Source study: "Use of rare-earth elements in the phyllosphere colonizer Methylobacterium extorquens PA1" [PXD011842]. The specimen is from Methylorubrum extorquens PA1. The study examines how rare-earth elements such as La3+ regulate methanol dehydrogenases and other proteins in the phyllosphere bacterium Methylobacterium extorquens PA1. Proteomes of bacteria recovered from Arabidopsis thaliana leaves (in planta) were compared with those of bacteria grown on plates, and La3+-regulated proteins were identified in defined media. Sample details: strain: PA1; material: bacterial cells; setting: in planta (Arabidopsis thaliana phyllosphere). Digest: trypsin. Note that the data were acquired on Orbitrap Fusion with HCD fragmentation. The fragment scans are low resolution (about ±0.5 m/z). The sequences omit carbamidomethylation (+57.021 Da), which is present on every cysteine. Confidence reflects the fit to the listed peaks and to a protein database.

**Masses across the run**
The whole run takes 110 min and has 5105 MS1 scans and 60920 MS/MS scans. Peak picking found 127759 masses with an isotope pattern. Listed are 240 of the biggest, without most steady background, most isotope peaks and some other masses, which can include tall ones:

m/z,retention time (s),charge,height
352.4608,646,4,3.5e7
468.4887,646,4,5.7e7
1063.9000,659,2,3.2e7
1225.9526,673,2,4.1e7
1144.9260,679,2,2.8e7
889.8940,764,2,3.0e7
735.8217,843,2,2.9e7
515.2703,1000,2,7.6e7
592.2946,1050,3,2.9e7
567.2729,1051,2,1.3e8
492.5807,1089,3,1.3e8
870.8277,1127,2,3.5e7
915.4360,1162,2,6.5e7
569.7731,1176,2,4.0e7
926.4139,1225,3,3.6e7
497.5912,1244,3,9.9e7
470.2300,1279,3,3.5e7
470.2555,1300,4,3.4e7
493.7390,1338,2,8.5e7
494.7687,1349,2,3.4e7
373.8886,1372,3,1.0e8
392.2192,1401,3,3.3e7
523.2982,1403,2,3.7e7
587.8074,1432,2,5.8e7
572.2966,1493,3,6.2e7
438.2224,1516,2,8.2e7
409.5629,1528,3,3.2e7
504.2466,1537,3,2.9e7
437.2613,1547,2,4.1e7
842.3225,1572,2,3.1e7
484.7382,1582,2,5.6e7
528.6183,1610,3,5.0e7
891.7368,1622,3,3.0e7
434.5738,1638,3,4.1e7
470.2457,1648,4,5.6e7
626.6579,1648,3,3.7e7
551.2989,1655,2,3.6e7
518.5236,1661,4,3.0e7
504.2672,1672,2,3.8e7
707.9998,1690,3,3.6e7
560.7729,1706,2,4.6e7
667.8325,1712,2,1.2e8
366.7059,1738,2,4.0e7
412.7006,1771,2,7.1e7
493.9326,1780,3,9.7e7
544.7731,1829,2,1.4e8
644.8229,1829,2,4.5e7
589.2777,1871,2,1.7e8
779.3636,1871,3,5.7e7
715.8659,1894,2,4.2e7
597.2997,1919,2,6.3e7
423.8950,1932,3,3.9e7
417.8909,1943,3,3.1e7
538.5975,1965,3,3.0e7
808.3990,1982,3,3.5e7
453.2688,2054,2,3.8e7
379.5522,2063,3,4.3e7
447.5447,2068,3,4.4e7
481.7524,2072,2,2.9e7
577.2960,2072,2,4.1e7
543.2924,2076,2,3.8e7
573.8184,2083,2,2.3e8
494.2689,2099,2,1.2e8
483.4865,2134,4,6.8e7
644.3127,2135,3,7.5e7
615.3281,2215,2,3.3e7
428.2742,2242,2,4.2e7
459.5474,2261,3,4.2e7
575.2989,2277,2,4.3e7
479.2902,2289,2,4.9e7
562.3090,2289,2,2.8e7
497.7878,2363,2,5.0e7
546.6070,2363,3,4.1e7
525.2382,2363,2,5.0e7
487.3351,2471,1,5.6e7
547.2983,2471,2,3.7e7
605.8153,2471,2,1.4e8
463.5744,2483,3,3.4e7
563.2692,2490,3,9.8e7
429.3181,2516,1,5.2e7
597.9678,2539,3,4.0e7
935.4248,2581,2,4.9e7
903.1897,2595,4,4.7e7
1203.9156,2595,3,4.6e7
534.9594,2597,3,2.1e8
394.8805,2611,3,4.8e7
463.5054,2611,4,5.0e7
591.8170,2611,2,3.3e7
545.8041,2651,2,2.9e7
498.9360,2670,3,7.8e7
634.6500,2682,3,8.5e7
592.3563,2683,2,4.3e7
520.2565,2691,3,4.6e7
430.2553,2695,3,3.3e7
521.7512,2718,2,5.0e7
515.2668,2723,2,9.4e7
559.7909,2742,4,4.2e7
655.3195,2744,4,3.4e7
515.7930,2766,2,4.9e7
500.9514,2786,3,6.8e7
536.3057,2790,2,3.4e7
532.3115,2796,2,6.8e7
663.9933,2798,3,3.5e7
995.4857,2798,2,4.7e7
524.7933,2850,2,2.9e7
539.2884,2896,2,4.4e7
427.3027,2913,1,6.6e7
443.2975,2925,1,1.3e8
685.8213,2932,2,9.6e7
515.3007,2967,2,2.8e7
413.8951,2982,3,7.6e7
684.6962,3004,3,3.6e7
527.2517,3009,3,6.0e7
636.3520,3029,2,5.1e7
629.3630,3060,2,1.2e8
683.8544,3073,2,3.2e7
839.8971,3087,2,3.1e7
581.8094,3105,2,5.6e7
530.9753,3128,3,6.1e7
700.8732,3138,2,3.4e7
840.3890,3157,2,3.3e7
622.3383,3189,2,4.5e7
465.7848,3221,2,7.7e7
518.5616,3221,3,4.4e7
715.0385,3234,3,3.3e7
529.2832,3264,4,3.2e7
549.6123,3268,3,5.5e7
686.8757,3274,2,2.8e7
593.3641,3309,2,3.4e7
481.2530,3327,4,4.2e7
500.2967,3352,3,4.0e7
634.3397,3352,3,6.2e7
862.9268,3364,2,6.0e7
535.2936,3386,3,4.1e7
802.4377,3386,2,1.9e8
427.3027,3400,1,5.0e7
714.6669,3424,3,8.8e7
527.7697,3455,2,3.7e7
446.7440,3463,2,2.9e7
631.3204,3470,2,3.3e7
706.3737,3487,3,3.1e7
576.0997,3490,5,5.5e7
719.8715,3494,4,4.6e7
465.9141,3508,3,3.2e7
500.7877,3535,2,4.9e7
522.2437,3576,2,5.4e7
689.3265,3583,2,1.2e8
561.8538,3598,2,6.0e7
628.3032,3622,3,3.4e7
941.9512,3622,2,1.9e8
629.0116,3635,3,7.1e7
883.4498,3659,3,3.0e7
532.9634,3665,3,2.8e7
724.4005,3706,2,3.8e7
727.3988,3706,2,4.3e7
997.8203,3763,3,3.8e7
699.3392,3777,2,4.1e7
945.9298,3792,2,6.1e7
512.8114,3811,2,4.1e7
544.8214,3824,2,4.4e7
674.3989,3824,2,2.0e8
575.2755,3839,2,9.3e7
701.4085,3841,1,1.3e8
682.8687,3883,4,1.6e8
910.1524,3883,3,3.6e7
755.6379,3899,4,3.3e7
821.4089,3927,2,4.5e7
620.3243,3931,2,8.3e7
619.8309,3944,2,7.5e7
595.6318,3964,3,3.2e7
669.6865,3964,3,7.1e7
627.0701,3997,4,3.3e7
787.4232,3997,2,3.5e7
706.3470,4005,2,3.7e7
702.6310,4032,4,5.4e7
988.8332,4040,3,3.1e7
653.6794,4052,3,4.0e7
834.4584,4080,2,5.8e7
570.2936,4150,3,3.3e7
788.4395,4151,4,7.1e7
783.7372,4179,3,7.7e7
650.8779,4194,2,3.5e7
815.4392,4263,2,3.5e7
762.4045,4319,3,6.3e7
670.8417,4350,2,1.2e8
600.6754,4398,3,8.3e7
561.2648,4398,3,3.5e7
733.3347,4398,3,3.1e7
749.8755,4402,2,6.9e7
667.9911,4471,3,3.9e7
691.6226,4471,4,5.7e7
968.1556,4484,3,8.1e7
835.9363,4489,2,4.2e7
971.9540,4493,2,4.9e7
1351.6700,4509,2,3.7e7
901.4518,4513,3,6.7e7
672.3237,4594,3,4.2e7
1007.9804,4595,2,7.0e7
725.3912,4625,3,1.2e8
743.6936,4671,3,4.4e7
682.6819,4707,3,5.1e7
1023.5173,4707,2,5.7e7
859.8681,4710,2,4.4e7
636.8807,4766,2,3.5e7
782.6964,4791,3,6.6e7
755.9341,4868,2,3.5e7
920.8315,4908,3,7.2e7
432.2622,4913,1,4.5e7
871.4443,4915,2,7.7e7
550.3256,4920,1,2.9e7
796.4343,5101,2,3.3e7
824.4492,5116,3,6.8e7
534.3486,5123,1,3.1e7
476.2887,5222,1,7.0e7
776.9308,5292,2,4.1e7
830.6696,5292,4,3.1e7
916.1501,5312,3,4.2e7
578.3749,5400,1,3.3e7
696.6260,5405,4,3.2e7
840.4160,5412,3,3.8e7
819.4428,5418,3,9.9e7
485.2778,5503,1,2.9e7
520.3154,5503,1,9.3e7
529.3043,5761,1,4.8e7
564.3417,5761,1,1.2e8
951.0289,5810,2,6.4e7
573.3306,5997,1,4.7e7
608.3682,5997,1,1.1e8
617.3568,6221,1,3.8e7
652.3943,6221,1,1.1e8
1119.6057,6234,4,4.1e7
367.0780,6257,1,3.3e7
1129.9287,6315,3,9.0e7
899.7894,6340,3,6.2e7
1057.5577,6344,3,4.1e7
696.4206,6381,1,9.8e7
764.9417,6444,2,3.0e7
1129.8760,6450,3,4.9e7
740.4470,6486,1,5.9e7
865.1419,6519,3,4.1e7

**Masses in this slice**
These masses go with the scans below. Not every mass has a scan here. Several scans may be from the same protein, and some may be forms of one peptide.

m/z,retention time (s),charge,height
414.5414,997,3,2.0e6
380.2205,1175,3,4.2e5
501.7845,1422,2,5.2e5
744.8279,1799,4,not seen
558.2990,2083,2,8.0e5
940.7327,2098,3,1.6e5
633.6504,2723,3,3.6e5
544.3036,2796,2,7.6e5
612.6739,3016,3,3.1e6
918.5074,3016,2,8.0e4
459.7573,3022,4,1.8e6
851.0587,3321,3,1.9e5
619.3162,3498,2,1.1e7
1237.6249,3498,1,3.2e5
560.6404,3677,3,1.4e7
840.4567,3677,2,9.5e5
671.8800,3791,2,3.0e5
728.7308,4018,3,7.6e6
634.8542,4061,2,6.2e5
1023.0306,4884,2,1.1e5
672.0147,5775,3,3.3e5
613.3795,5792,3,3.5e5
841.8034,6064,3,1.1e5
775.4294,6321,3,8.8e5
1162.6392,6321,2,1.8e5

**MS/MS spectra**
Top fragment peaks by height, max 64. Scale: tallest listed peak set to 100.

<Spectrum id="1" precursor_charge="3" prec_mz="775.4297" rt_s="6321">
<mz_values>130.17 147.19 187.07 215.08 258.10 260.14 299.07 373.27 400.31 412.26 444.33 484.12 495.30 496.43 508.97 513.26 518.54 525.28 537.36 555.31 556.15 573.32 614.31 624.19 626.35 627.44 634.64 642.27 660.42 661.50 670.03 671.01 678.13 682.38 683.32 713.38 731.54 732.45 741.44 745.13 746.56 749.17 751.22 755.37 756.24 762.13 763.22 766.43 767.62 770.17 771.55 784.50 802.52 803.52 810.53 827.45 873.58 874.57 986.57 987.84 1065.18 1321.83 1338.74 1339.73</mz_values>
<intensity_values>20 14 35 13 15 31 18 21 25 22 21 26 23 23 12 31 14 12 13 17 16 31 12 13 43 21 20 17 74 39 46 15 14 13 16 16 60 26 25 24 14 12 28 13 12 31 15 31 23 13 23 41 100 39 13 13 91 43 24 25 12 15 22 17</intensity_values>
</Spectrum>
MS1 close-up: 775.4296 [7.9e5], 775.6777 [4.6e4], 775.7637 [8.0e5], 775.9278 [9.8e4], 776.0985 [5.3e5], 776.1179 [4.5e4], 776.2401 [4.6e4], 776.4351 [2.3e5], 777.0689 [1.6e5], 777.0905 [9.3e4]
Top hit: TLGQLIGTPEAGEALAAASEAILK
Confidence in the match: 99%
Labelled peaks: 147.19 y1, 260.14 y2, 373.27 y3, 444.33 y4, 573.32 y5, 660.42 y6, 731.54 y7, 802.52 y8, 873.58 y9, 986.57 y10, 215.08 b2, 400.31 b4, 513.26 b5, 626.35 b6, 683.32 b7, 784.50 b8, 634.64 b13^2, 1338.74 b14, 670.03 b14^2, 762.13 b16^2, 130.17 y1-NH3, 555.31 y5-H2O, 495.30 b5-H2O, 766.43 b8-H2O, 187.07 a2, 713.38 y7-H2O or y15-H2O^2, 627.44 b6 M+1, 661.50 y6 M+1, 732.45 y7 M+1, 803.52 y8 M+1, 874.57 y9 M+1, 1339.73 b14 M+1

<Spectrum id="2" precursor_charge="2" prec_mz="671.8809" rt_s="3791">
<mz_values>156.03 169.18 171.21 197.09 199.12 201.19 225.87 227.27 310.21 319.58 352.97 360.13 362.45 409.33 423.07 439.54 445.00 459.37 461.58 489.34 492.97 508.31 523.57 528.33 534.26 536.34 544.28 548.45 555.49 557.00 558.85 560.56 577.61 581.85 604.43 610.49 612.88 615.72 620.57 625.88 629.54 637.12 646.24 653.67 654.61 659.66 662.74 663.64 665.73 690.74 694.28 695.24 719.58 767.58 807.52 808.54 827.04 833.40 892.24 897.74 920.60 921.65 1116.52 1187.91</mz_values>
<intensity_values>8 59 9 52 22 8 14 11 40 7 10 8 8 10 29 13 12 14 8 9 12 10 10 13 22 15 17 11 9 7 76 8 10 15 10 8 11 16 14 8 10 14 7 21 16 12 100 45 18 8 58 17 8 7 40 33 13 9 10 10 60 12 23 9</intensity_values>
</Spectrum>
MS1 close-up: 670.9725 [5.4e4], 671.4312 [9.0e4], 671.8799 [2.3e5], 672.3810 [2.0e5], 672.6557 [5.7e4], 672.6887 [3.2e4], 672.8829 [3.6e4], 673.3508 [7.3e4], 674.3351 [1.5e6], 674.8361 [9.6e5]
Top hit: ILPVILCGGSGTR
Confidence in the match: 99%
Labelled peaks: 534.26 y6, 694.28 y7, 807.52 y8, 920.60 y9, 1116.52 y11, 558.85 y11^2, 227.27 b2, 536.34 b5, 199.12 a2, 508.31 a5, 662.74 prec-H2O^2, 695.24 y7 M+1, 921.65 y9 M+1

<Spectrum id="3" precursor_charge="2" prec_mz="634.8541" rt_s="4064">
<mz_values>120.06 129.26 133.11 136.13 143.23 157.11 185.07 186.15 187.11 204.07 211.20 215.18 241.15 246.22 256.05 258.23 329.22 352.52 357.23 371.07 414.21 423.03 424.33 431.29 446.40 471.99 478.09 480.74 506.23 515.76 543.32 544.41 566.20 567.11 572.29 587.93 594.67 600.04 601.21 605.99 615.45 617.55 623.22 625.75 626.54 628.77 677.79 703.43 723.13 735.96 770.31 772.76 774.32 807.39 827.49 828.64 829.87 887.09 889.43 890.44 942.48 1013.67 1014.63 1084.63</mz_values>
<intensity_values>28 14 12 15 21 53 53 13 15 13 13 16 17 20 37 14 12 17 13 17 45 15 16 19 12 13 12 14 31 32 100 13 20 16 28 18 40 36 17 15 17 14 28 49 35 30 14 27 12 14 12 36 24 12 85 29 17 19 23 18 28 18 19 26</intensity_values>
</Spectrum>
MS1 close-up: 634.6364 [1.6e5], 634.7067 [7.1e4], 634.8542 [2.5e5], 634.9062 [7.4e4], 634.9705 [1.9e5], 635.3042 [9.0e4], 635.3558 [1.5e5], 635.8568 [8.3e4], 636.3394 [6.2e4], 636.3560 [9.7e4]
Top hit: LAAADPLWNGLK
Confidence in the match: 95%
Labelled peaks: 431.29 y4, 827.49 y7, 942.48 y8, 471.99 y8^2, 1013.67 y9, 1084.63 y10, 185.07 b2, 256.05 b3, 157.11 a2, 625.75 prec-H2O^2, 828.64 y7 M+1

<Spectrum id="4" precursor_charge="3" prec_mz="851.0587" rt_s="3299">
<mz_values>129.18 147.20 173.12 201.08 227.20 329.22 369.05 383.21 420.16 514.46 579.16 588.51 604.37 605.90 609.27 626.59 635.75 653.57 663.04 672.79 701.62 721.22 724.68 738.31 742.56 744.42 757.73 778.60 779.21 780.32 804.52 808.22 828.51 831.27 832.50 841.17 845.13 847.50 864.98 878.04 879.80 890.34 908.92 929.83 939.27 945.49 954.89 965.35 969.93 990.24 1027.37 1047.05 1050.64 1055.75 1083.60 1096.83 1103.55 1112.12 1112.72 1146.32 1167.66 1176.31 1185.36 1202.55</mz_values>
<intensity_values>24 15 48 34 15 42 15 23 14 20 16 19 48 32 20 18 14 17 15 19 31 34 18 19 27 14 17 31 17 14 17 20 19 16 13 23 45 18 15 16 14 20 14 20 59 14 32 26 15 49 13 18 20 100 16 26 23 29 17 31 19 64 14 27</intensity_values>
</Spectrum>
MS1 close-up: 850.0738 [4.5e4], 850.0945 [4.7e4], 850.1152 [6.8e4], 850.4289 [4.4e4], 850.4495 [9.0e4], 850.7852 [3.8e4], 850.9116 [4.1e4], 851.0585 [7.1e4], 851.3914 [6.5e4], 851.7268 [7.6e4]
Top hit: TVQIMAERPDGTMGVDECEAVSR
Confidence in the match: 99%
Labelled peaks: 721.22 y6, 965.35 y8, 626.59 y11^2, 890.34 y16^2, 954.89 y17^2, 990.24 y18^2, 1055.75 y19^2, 1112.12 y20^2, 1176.31 y21^2, 201.08 b2, 329.22 b3, 744.42 b14^2, 173.12 a2, 845.13 prec-H2O^3

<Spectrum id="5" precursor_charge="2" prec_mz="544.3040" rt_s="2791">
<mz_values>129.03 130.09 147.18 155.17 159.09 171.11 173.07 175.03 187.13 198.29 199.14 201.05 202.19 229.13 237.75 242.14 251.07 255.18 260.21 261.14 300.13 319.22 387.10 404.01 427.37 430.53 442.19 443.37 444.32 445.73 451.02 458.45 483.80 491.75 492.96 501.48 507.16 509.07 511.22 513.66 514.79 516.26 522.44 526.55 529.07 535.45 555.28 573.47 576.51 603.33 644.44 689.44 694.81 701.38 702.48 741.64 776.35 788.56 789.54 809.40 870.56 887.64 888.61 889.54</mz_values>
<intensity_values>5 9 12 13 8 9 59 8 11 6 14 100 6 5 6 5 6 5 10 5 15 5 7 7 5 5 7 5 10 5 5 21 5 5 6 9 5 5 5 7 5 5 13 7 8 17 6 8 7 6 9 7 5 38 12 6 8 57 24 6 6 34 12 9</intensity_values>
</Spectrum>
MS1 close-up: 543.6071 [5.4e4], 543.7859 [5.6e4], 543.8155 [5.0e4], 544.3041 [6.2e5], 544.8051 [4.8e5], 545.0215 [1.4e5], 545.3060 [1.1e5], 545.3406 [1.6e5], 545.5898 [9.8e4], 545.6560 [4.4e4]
Top hit: AEVSGAEALLK
Confidence in the match: 99%
Labelled peaks: 147.18 y1, 260.21 y2, 573.47 y5, 701.38 y7, 788.56 y8, 887.64 y9, 201.05 b2, 300.13 b3, 387.10 b4, 130.09 y1-NH3, 242.14 y2-H2O, 870.56 y9-NH3, 173.07 a2, 444.32 y4 or b5, 644.44 y6 or b7, 535.45 prec-H2O^2, 702.48 y7 M+1, 789.54 y8 M+1, 888.61 y9 M+1

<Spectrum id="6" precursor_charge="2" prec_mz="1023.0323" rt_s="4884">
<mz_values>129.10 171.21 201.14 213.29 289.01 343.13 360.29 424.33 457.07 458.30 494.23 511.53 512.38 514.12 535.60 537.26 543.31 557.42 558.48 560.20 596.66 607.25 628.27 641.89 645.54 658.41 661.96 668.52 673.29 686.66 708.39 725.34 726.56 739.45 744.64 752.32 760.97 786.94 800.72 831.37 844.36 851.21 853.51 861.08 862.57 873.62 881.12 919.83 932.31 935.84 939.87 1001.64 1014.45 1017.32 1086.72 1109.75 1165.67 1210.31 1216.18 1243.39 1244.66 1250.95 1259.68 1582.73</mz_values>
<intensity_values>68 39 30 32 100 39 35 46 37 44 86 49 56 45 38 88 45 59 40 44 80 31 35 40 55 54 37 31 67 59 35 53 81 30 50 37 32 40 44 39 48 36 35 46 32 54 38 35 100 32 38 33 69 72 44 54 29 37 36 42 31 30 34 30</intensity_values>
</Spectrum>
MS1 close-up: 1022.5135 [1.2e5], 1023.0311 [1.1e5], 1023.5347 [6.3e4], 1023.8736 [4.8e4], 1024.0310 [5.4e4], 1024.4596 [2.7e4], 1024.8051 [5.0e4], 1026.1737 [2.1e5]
Top hit: GLETGLSGSINTEIIEAAGGR
Confidence in the match: 90%
Labelled peaks: 289.01 y3, 360.29 y4, 560.20 y6, 673.29 y7, 1243.39 y12, 873.62 y18^2, 171.21 b2, 458.30 b5, 658.41 b7, 1259.68 b13

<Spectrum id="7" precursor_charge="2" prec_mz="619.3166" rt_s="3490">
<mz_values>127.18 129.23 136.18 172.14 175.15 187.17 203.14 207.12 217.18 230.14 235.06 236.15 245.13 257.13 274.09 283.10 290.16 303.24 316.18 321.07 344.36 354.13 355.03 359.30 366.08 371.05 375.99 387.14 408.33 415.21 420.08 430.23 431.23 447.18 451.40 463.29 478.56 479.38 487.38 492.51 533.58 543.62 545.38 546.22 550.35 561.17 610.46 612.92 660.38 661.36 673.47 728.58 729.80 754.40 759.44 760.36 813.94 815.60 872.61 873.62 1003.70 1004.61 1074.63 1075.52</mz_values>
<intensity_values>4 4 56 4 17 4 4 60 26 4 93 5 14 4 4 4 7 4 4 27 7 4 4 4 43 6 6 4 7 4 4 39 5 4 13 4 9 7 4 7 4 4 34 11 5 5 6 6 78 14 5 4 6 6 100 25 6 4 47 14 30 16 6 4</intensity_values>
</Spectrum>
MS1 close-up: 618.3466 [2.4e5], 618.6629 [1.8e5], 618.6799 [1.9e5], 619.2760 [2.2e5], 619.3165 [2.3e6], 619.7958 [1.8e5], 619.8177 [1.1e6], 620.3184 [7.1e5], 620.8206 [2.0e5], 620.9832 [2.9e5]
Top hit: YAMLVDDGVVR
Confidence in the match: 99%
Labelled peaks: 175.15 y1, 274.09 y2, 430.23 y4, 545.38 y5, 660.38 y6, 759.44 y7, 872.61 y8, 1003.70 y9, 1074.63 y10, 235.06 b2, 366.08 b3, 257.13 y2-NH3, 217.18 b2-H2O, 207.12 a2, 451.40 a4, 550.35 a5, 610.46 prec-H2O^2, 431.23 y4 M+1, 546.22 y5 M+1, 661.36 y6 M+1, 760.36 y7 M+1, 873.62 y8 M+1, 1004.61 y9 M+1, 1075.52 y10 M+1

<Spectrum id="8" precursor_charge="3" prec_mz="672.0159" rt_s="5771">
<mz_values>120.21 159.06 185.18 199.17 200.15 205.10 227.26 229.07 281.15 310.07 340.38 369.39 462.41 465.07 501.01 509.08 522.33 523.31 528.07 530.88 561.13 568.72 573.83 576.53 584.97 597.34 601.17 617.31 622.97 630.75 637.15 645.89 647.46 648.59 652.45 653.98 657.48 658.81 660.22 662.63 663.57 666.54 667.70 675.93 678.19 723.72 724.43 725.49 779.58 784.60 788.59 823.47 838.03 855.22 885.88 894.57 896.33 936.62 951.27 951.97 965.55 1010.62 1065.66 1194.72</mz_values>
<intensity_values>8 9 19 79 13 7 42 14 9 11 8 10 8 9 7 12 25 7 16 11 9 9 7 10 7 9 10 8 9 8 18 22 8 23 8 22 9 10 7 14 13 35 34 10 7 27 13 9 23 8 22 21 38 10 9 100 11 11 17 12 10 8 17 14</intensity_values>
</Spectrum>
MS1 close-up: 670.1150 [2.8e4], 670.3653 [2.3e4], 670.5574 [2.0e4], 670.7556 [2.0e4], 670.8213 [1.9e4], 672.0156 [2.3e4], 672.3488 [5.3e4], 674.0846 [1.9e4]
Top hit: ILLVEDHEEIWDFLSR
Confidence in the match: 99%
Labelled peaks: 522.33 y4, 823.47 y6, 936.62 y7, 1065.66 y8, 1194.72 y9, 666.54 y10^2, 788.59 y12^2, 838.03 y13^2, 894.57 y14^2, 951.27 y15^2, 227.26 b2, 340.38 b3, 657.48 y10-H2O^2, 779.58 y12-H2O^2, 530.88 b9-H2O^2, 199.17 a2, 120.21 imm(F), 159.06 imm(W), 523.31 y4 M+1

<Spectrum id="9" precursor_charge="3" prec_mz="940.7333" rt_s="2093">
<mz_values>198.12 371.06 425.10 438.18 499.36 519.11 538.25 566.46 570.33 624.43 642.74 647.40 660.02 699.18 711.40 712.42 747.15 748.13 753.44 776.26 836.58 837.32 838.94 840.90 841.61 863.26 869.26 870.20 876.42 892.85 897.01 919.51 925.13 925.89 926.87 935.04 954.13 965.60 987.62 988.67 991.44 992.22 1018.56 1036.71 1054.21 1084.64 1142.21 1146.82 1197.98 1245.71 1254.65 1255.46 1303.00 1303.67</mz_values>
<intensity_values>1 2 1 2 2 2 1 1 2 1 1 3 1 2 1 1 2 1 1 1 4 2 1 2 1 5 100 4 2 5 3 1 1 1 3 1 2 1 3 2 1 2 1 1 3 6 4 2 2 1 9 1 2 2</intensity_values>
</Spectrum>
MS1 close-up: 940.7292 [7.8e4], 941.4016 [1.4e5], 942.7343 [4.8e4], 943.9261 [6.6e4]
Top hit: GSAPPQDGEEGDEEEGAEAEHEAPQVR
Confidence in the match: 99%
Labelled peaks: 499.36 y4, 570.33 y5, 836.58 y7, 647.40 y12^2, 926.87 y17^2, 1084.64 y20^2, 1142.21 y21^2, 1254.65 y23^2, 869.26 y24^3

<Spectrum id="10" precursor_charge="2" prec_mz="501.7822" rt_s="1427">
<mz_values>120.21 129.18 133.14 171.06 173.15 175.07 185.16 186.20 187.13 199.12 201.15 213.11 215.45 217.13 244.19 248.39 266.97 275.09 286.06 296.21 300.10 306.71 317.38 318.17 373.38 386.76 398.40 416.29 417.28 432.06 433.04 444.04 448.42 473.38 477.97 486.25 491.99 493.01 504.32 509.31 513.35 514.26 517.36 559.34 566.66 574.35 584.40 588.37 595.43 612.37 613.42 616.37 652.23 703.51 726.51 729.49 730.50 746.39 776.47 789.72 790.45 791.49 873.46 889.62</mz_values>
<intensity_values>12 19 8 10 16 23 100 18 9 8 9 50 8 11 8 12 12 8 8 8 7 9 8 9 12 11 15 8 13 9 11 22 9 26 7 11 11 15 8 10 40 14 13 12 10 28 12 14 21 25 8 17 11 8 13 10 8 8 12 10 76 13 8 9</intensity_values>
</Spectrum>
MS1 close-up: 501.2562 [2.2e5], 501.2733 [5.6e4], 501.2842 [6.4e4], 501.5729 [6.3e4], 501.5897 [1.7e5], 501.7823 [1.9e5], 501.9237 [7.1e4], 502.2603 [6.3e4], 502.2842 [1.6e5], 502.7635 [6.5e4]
Top hit: LVSETGVAAR
Confidence in the match: 99%
Labelled peaks: 175.07 y1, 317.38 y3, 416.29 y4, 473.38 y5, 574.35 y6, 703.51 y7, 790.45 y8, 889.62 y9, 213.11 b2, 185.16 a2, 493.01 prec-H2O^2, 791.49 y8 M+1

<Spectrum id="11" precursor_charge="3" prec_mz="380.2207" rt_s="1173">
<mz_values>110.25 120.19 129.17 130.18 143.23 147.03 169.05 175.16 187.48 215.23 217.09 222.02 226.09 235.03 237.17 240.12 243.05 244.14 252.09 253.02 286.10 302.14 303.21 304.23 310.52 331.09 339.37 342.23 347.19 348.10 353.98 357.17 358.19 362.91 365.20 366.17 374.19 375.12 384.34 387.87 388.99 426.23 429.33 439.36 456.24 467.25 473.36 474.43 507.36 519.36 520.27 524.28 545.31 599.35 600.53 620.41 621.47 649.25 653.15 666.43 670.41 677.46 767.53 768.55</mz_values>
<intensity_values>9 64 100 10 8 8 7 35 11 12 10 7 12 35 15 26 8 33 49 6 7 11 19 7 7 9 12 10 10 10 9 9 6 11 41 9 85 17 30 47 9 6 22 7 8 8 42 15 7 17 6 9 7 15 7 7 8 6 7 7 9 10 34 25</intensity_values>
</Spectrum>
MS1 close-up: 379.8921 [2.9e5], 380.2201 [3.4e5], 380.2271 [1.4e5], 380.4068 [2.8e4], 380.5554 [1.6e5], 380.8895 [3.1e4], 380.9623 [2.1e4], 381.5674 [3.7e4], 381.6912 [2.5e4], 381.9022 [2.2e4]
Top hit: NHLPGFVAKR
Confidence in the match: 99%
Labelled peaks: 175.16 y1, 303.21 y2, 473.36 y4, 237.17 y4^2, 620.41 y5, 677.46 y6, 339.37 y6^2, 387.87 y7^2, 342.23 y9^3, 252.09 b2, 365.20 b3, 519.36 b5, 666.43 b6, 286.10 y2-NH3, 456.24 y4-NH3, 347.19 b3-H2O, 120.19 imm(F), 366.17 b3 M+1, 474.43 y4 M+1, 520.27 b5 M+1

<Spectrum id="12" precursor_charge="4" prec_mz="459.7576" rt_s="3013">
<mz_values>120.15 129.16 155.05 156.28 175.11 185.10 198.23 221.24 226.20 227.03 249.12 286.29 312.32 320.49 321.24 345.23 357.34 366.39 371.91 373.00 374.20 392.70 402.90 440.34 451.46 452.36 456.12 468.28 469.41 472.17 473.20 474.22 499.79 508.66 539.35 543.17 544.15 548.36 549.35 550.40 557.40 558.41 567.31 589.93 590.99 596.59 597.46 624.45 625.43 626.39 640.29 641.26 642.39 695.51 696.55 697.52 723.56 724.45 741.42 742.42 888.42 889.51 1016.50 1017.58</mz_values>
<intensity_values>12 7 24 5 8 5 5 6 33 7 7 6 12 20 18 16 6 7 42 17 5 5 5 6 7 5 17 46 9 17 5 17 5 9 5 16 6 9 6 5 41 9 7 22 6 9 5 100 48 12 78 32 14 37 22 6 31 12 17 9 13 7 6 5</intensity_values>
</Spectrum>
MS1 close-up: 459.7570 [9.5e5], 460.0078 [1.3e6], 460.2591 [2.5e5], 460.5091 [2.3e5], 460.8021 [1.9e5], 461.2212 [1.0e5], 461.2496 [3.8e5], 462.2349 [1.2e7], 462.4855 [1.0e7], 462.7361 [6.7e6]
Top hit: RVVLVGVPGAFTPACHR
Confidence in the match: 99%
Labelled peaks: 175.11 y1, 312.32 y2, 472.17 y3, 543.17 y4, 640.29 y5, 888.42 y7, 1016.50 y9, 508.66 y9^2, 557.40 y10^2, 371.91 y10^3, 468.28 b4, 567.31 b5, 624.45 b6, 723.56 b7, 499.79 y9-H2O^2, 589.93 b12-H2O^2, 129.16 a1, 440.34 a4, 695.51 a7, 320.49 y8^3 or y5^2, 548.36 b11^2 or y10-H2O^2, 741.42 y6 or y14^2, 120.15 imm(F), 469.41 b4 M+1, 473.20 y3 M+1, 544.15 y4 M+1, 625.43 b6 M+1, 641.26 y5 M+1, 724.45 b7 M+1, 889.51 y7 M+1

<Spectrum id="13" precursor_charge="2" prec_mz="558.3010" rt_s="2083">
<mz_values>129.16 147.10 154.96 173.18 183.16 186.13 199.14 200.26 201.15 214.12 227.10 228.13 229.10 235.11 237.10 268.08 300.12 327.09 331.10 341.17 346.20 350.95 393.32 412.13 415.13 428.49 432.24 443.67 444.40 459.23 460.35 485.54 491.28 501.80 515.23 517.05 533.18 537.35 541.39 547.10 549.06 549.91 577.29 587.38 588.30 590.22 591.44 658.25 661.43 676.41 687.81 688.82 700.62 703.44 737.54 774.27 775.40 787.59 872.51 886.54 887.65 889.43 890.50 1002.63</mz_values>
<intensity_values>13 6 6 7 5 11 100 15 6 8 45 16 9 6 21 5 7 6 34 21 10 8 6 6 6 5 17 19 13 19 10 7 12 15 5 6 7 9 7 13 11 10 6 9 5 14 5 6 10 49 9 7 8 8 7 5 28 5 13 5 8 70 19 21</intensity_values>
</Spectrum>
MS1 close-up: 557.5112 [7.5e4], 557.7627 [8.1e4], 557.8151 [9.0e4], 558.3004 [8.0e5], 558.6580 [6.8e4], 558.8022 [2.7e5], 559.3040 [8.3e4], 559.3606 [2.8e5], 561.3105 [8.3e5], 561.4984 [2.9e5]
Top hit: ILNVEDTPSK
Confidence in the match: 99%
Labelled peaks: 147.10 y1, 331.10 y3, 432.24 y4, 547.10 y5, 676.41 y6, 775.40 y7, 889.43 y8, 1002.63 y9, 501.80 y9^2, 227.10 b2, 341.17 b3, 129.16 y1-H2O, 415.13 y4-NH3, 658.25 y6-H2O, 199.14 a2, 541.39 a5, 890.50 y8 M+1

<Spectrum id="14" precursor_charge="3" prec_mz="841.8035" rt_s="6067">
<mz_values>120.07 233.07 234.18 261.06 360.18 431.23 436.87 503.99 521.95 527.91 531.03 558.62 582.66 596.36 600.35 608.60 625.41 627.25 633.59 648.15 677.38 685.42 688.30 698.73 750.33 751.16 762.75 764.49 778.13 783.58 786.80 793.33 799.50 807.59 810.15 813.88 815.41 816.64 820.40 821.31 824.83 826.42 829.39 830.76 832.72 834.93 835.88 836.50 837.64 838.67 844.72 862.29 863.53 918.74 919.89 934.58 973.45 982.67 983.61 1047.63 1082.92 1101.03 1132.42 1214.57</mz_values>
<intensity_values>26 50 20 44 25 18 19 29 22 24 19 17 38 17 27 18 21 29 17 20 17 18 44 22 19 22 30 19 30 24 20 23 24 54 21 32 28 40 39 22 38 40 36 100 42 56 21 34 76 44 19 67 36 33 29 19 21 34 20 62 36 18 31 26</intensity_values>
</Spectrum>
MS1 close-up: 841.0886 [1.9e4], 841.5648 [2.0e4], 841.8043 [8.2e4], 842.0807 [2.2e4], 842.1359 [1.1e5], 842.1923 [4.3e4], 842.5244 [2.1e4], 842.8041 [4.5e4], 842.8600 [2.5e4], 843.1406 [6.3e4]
Top hit: FIVAEQLAQAGIAADILLEPERR
Confidence in the match: 90%
Labelled peaks: 799.50 y6, 762.75 y14^2, 826.42 y15^2, 862.29 y16^2, 918.74 y17^2, 982.67 y18^2, 1082.92 y20^2, 1132.42 y21^2, 261.06 b2, 360.18 b3, 431.23 b4, 688.30 b6, 436.87 b8^2, 750.33 b15^2, 783.58 b7-H2O, 648.15 b13-H2O^2, 233.07 a2, 698.73 y12^2 or y19^3, 120.07 imm(F)

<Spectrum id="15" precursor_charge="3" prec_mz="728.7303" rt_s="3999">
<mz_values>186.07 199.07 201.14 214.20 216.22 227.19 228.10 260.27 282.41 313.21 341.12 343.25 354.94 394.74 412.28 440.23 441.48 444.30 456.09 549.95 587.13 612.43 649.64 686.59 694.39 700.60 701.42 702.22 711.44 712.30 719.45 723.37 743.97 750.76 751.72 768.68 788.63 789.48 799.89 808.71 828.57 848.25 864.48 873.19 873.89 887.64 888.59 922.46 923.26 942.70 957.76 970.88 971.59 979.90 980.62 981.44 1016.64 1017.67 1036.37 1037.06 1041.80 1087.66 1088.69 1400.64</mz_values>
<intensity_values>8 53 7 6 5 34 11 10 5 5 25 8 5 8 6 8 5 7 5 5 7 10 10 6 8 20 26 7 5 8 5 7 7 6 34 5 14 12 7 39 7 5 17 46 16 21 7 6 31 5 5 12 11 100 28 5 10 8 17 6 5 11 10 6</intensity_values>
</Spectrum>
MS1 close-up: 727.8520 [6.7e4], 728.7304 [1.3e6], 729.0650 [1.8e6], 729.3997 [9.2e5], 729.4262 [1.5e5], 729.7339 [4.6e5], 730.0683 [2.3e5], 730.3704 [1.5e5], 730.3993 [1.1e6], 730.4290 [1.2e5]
Compared with scan 13, this peptide measures about 1068.58 Da heavier. Recurring here: scan 13's b2 and b3. Moved by the same mass, divided by the ion's charge: that scan's y9^2 to 1036.37 (y20^2 here).
Top hit: ILNVEDTPSKAEVSGAEALLK
Confidence in the match: 99%
Labelled peaks: 260.27 y2, 701.42 y7, 788.63 y8, 394.74 y8^2, 887.64 y9, 1016.64 y10, 1087.66 y11, 700.60 y14^2, 808.71 y16^2, 873.19 y17^2, 922.46 y18^2, 979.90 y19^2, 1036.37 y20^2, 227.19 b2, 341.12 b3, 440.23 b4, 649.64 b12^2, 199.07 a2, 313.21 a3, 970.88 y19-H2O^2 or y19-NH3^2, 702.22 y7 M+1, 888.59 y9 M+1, 1017.67 y10 M+1

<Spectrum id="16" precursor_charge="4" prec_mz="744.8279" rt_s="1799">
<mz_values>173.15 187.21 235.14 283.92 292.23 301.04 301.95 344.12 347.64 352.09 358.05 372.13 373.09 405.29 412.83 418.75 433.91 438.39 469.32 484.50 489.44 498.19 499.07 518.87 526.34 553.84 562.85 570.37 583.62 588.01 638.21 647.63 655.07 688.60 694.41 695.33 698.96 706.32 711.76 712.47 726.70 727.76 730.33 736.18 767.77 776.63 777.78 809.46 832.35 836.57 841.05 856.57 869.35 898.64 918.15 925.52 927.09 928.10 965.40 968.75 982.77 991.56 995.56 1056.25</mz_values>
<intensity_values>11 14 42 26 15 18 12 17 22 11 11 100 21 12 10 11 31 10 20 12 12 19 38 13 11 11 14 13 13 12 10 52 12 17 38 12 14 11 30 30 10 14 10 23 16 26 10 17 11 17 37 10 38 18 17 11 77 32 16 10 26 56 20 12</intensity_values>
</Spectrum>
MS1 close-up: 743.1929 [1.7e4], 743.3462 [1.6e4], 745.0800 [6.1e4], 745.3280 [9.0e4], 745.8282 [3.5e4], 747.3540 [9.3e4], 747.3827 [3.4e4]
Compared with scan 9, this peptide measures about 156.10 Da heavier. The peaks in common include that scan's y4, y5, y7, y12^2, y17^2 and y24^3.
Top hit: RGSAPPQDGEEGDEEEGAEAEHEAPQVR
Confidence in the match: 99%
Labelled peaks: 499.07 y4, 570.37 y5, 836.57 y7, 418.75 y7^2, 965.40 y8, 518.87 y9^2, 647.63 y12^2, 776.63 y14^2, 841.05 y15^2, 898.64 y16^2, 927.09 y17^2, 991.56 y18^2, 1056.25 y19^2, 869.35 y24^3, 301.04 b3, 372.13 b4, 469.32 b5, 235.14 b5^2, 694.41 b7, 347.64 b7^2, 809.46 b8, 405.29 b8^2, 433.91 b9^2, 995.56 b10, 498.19 b10^2, 562.85 b11^2, 373.09 b4 M+1, 695.33 b7 M+1

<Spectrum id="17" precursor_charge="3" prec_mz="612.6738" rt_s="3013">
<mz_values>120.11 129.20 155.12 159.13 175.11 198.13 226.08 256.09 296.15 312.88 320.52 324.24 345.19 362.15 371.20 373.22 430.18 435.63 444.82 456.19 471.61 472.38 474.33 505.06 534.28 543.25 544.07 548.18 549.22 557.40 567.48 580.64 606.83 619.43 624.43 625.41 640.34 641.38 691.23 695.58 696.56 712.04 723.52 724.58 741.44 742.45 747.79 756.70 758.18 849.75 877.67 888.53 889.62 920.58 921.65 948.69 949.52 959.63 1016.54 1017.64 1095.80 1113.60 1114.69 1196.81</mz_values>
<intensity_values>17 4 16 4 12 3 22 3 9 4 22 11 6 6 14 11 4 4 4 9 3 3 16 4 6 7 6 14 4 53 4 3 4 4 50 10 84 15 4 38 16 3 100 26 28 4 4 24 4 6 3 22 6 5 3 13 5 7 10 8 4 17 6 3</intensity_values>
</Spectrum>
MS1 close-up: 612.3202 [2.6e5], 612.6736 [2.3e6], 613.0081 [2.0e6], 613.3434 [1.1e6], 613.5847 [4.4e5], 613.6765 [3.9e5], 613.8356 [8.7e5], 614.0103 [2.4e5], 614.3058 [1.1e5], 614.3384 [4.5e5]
The same neutral mass as scan 12, at another charge and at about the same time. Recurring here: scan 12's b7, y1, y3, y4, y5, y7, y9 and y10^2.
Top hit: RVVLVGVPGAFTPACHR
Confidence in the match: 99%
Labelled peaks: 175.11 y1, 472.38 y3, 543.25 y4, 640.34 y5, 741.44 y6, 371.20 y6^2, 888.53 y7, 444.82 y7^2, 959.63 y8, 1016.54 y9, 1113.60 y10, 557.40 y10^2, 256.09 b2, 567.48 b5, 624.43 b6, 312.88 b6^2, 723.52 b7, 877.67 b9, 948.69 b10, 1095.80 b11, 1196.81 b12, 129.20 a1, 695.58 a7, 320.52 y8^3 or y5^2, 548.18 b11^2 or y10-H2O^2, 120.11 imm(F), 625.41 b6 M+1, 641.38 y5 M+1, 724.58 b7 M+1, 742.45 y6 M+1, 889.62 y7 M+1, 949.52 b10 M+1, 1017.64 y9 M+1, 1114.69 y10 M+1

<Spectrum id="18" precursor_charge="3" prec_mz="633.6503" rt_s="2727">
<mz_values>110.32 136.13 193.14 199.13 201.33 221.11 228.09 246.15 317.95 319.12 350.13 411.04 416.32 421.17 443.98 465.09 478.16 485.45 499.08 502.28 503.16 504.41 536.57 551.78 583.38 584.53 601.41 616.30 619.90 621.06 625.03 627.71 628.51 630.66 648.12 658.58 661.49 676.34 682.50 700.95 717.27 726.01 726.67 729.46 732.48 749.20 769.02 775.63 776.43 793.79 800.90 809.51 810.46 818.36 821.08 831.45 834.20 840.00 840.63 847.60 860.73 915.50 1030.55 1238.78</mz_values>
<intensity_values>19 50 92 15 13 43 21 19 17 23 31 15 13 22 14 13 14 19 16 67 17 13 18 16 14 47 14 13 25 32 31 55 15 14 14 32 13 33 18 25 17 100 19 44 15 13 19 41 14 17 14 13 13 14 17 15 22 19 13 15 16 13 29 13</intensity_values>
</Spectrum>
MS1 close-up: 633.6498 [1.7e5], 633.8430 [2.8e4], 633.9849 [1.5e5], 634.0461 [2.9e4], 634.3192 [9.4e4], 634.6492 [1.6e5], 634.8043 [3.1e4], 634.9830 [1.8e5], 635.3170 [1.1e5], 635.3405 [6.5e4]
Top hit: GYEVVLAHDGEAGVQQAR
Confidence in the match: 99%
Labelled peaks: 246.15 y2, 502.28 y4, 601.41 y5, 658.58 y6, 729.46 y7, 915.50 y9, 1030.55 y10, 584.53 y11^2, 619.90 y12^2, 676.34 y13^2, 726.01 y14^2, 775.63 y15^2, 840.00 y16^2, 221.11 b2, 350.13 b3, 661.49 b6, 732.48 b7, 621.06 b12^2, 583.38 y5-H2O, 818.36 b16-H2O^2, 193.14 a2, 627.71 prec-H2O^3, 136.13 imm(Y), 503.16 y4 M+1

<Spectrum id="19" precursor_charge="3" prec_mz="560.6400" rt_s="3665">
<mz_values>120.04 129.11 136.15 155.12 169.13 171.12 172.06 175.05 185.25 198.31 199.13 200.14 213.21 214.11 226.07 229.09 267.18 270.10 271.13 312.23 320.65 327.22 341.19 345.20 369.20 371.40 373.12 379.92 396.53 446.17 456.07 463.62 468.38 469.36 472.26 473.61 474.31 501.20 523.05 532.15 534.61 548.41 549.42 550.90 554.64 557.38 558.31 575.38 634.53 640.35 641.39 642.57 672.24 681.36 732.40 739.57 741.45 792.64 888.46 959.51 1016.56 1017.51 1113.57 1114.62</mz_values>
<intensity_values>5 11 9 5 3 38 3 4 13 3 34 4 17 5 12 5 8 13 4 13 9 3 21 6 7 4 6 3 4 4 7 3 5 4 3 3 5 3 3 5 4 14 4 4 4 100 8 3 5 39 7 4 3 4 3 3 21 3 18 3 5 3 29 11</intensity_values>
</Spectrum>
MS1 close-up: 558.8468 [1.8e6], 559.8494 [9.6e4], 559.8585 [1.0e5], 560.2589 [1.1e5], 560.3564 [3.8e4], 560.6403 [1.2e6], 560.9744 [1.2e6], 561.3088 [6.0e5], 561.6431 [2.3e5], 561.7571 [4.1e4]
Against scan 17, this peptide measures about 156.10 Da lighter. Recurring here: scan 17's y3, y5, y7, y8, y9, y10 and y10^2. Moved by the same mass: that scan's b6 to 468.38 (b5 here), b10 to 792.64 (b9 here).
Top hit: VVLVGVPGAFTPACHR
Confidence in the match: 98%
Labelled peaks: 472.26 y3, 640.35 y5, 888.46 y7, 959.51 y8, 1016.56 y9, 1113.57 y10, 557.38 y10^2, 199.13 b2, 468.38 b5, 792.64 b9, 548.41 y10-H2O^2, 171.12 a2, 312.23 y2 or b3, 320.65 y5^2 or y8^3, 741.45 y6 or y14^2, 120.04 imm(F), 641.39 y5 M+1, 1017.51 y9 M+1, 1114.62 y10 M+1

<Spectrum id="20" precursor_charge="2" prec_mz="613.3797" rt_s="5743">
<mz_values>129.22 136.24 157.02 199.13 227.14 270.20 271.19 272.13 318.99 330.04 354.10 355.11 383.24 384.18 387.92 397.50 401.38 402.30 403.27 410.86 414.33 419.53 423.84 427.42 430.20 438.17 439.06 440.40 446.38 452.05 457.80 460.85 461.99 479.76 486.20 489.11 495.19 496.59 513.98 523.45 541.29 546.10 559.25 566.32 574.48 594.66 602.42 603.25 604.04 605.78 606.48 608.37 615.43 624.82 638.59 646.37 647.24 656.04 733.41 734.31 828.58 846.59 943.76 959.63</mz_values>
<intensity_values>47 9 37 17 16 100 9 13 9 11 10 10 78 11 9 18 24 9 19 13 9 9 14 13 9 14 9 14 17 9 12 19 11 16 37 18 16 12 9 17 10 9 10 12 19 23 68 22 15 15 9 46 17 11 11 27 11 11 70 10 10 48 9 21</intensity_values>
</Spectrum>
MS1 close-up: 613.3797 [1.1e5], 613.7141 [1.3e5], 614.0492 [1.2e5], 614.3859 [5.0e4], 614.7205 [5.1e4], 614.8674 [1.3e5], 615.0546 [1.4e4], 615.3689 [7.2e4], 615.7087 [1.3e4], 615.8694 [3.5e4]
Top hit: no peptide assigned

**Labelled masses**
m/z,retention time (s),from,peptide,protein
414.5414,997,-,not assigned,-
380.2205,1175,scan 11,NHLPGFVAKR,Glutathione-dependent peroxiredoxin (A0A1S1P7G3)
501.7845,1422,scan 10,LVSETGVAAR,rimP
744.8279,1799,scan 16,RGSAPPQDGEEGDEEEGAEAEHEAPQVR,rimP
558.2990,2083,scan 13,ILNVEDTPSK,Glutathione-dependent peroxiredoxin (A0A1S1P7G3)
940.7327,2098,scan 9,GSAPPQDGEEGDEEEGAEAEHEAPQVR,rimP
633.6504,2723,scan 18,GYEVVLAHDGEAGVQQAR,Response regulator (A0A1S1PBS8)
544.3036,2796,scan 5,AEVSGAEALLK,Glutathione-dependent peroxiredoxin (A0A1S1P7G3)
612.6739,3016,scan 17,RVVLVGVPGAFTPACHR,Glutathione-dependent peroxiredoxin (A0A1S1P7G3)
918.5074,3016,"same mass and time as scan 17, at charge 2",RVVLVGVPGAFTPACHR,Glutathione-dependent peroxiredoxin (A0A1S1P7G3)
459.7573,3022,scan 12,RVVLVGVPGAFTPACHR,Glutathione-dependent peroxiredoxin (A0A1S1P7G3)
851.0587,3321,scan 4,TVQIMAERPDGTMGVDECEAVSR,rimP
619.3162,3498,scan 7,YAMLVDDGVVR,Glutathione-dependent peroxiredoxin (A0A1S1P7G3)
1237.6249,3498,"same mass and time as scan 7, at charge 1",YAMLVDDGVVR,Glutathione-dependent peroxiredoxin (A0A1S1P7G3)
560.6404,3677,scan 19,VVLVGVPGAFTPACHR,Glutathione-dependent peroxiredoxin (A0A1S1P7G3)
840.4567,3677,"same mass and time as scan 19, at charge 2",VVLVGVPGAFTPACHR,Glutathione-dependent peroxiredoxin (A0A1S1P7G3)
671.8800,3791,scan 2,ILPVILCGGSGTR,algA
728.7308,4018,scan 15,ILNVEDTPSKAEVSGAEALLK,Glutathione-dependent peroxiredoxin (A0A1S1P7G3)
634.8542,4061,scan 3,LAAADPLWNGLK,"Putative ABC transporter, periplasmic protein putative iron transporter (A0A2N9ALQ1)"
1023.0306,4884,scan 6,GLETGLSGSINTEIIEAAGGR,"Putative ABC transporter, periplasmic protein putative iron transporter (A0A2N9ALQ1)"
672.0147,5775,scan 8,ILLVEDHEEIWDFLSR,Response regulator (A0A1S1PBS8)
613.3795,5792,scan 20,not assigned,-
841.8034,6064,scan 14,FIVAEQLAQAGIAADILLEPERR,algA
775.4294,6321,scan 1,TLGQLIGTPEAGEALAAASEAILK,"Putative ABC transporter, periplasmic protein putative iron transporter (A0A2N9ALQ1)"
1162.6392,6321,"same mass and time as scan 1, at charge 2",TLGQLIGTPEAGEALAAASEAILK,"Putative ABC transporter, periplasmic protein putative iron transporter (A0A2N9ALQ1)"

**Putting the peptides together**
- Scans 1, 3 and 6: 3 peptides of Putative ABC transporter, periplasmic protein putative iron transporter (TK0001_1685, A0A2N9ALQ1, Methylorubrum extorquens). These scans cover residues 153-176, 201-221 and 257-268 of its 349 residues.
- Scans 2 and 14: 2 peptides of mannose-1-phosphate guanylyltransferase (algA, A0A2N9AIF7, Methylorubrum extorquens). These scans cover residues 9-21 and 71-93 of its 477 residues.
- Scans 4, 9, 10 and 16: 4 peptides of Ribosome maturation factor RimP (rimP, A9W685, Methylorubrum extorquens). These scans cover residues 9-18, 46-68 and 179-206 of its 251 residues.
- Scans 5, 7, 11, 12, 13, 15, 17 and 19: 7 peptides of Glutathione-dependent peroxiredoxin (BK022_06825, A0A1S1P7G3, Methylorubrum extorquens). These scans cover residues 35-61 and 127-158 of its 160 residues.
- Scans 8 and 18: 2 peptides of Response regulator (BK022_05360, A0A1S1PBS8, Methylorubrum extorquens). These scans cover residues 5-20 and 26-43 of its 124 residues.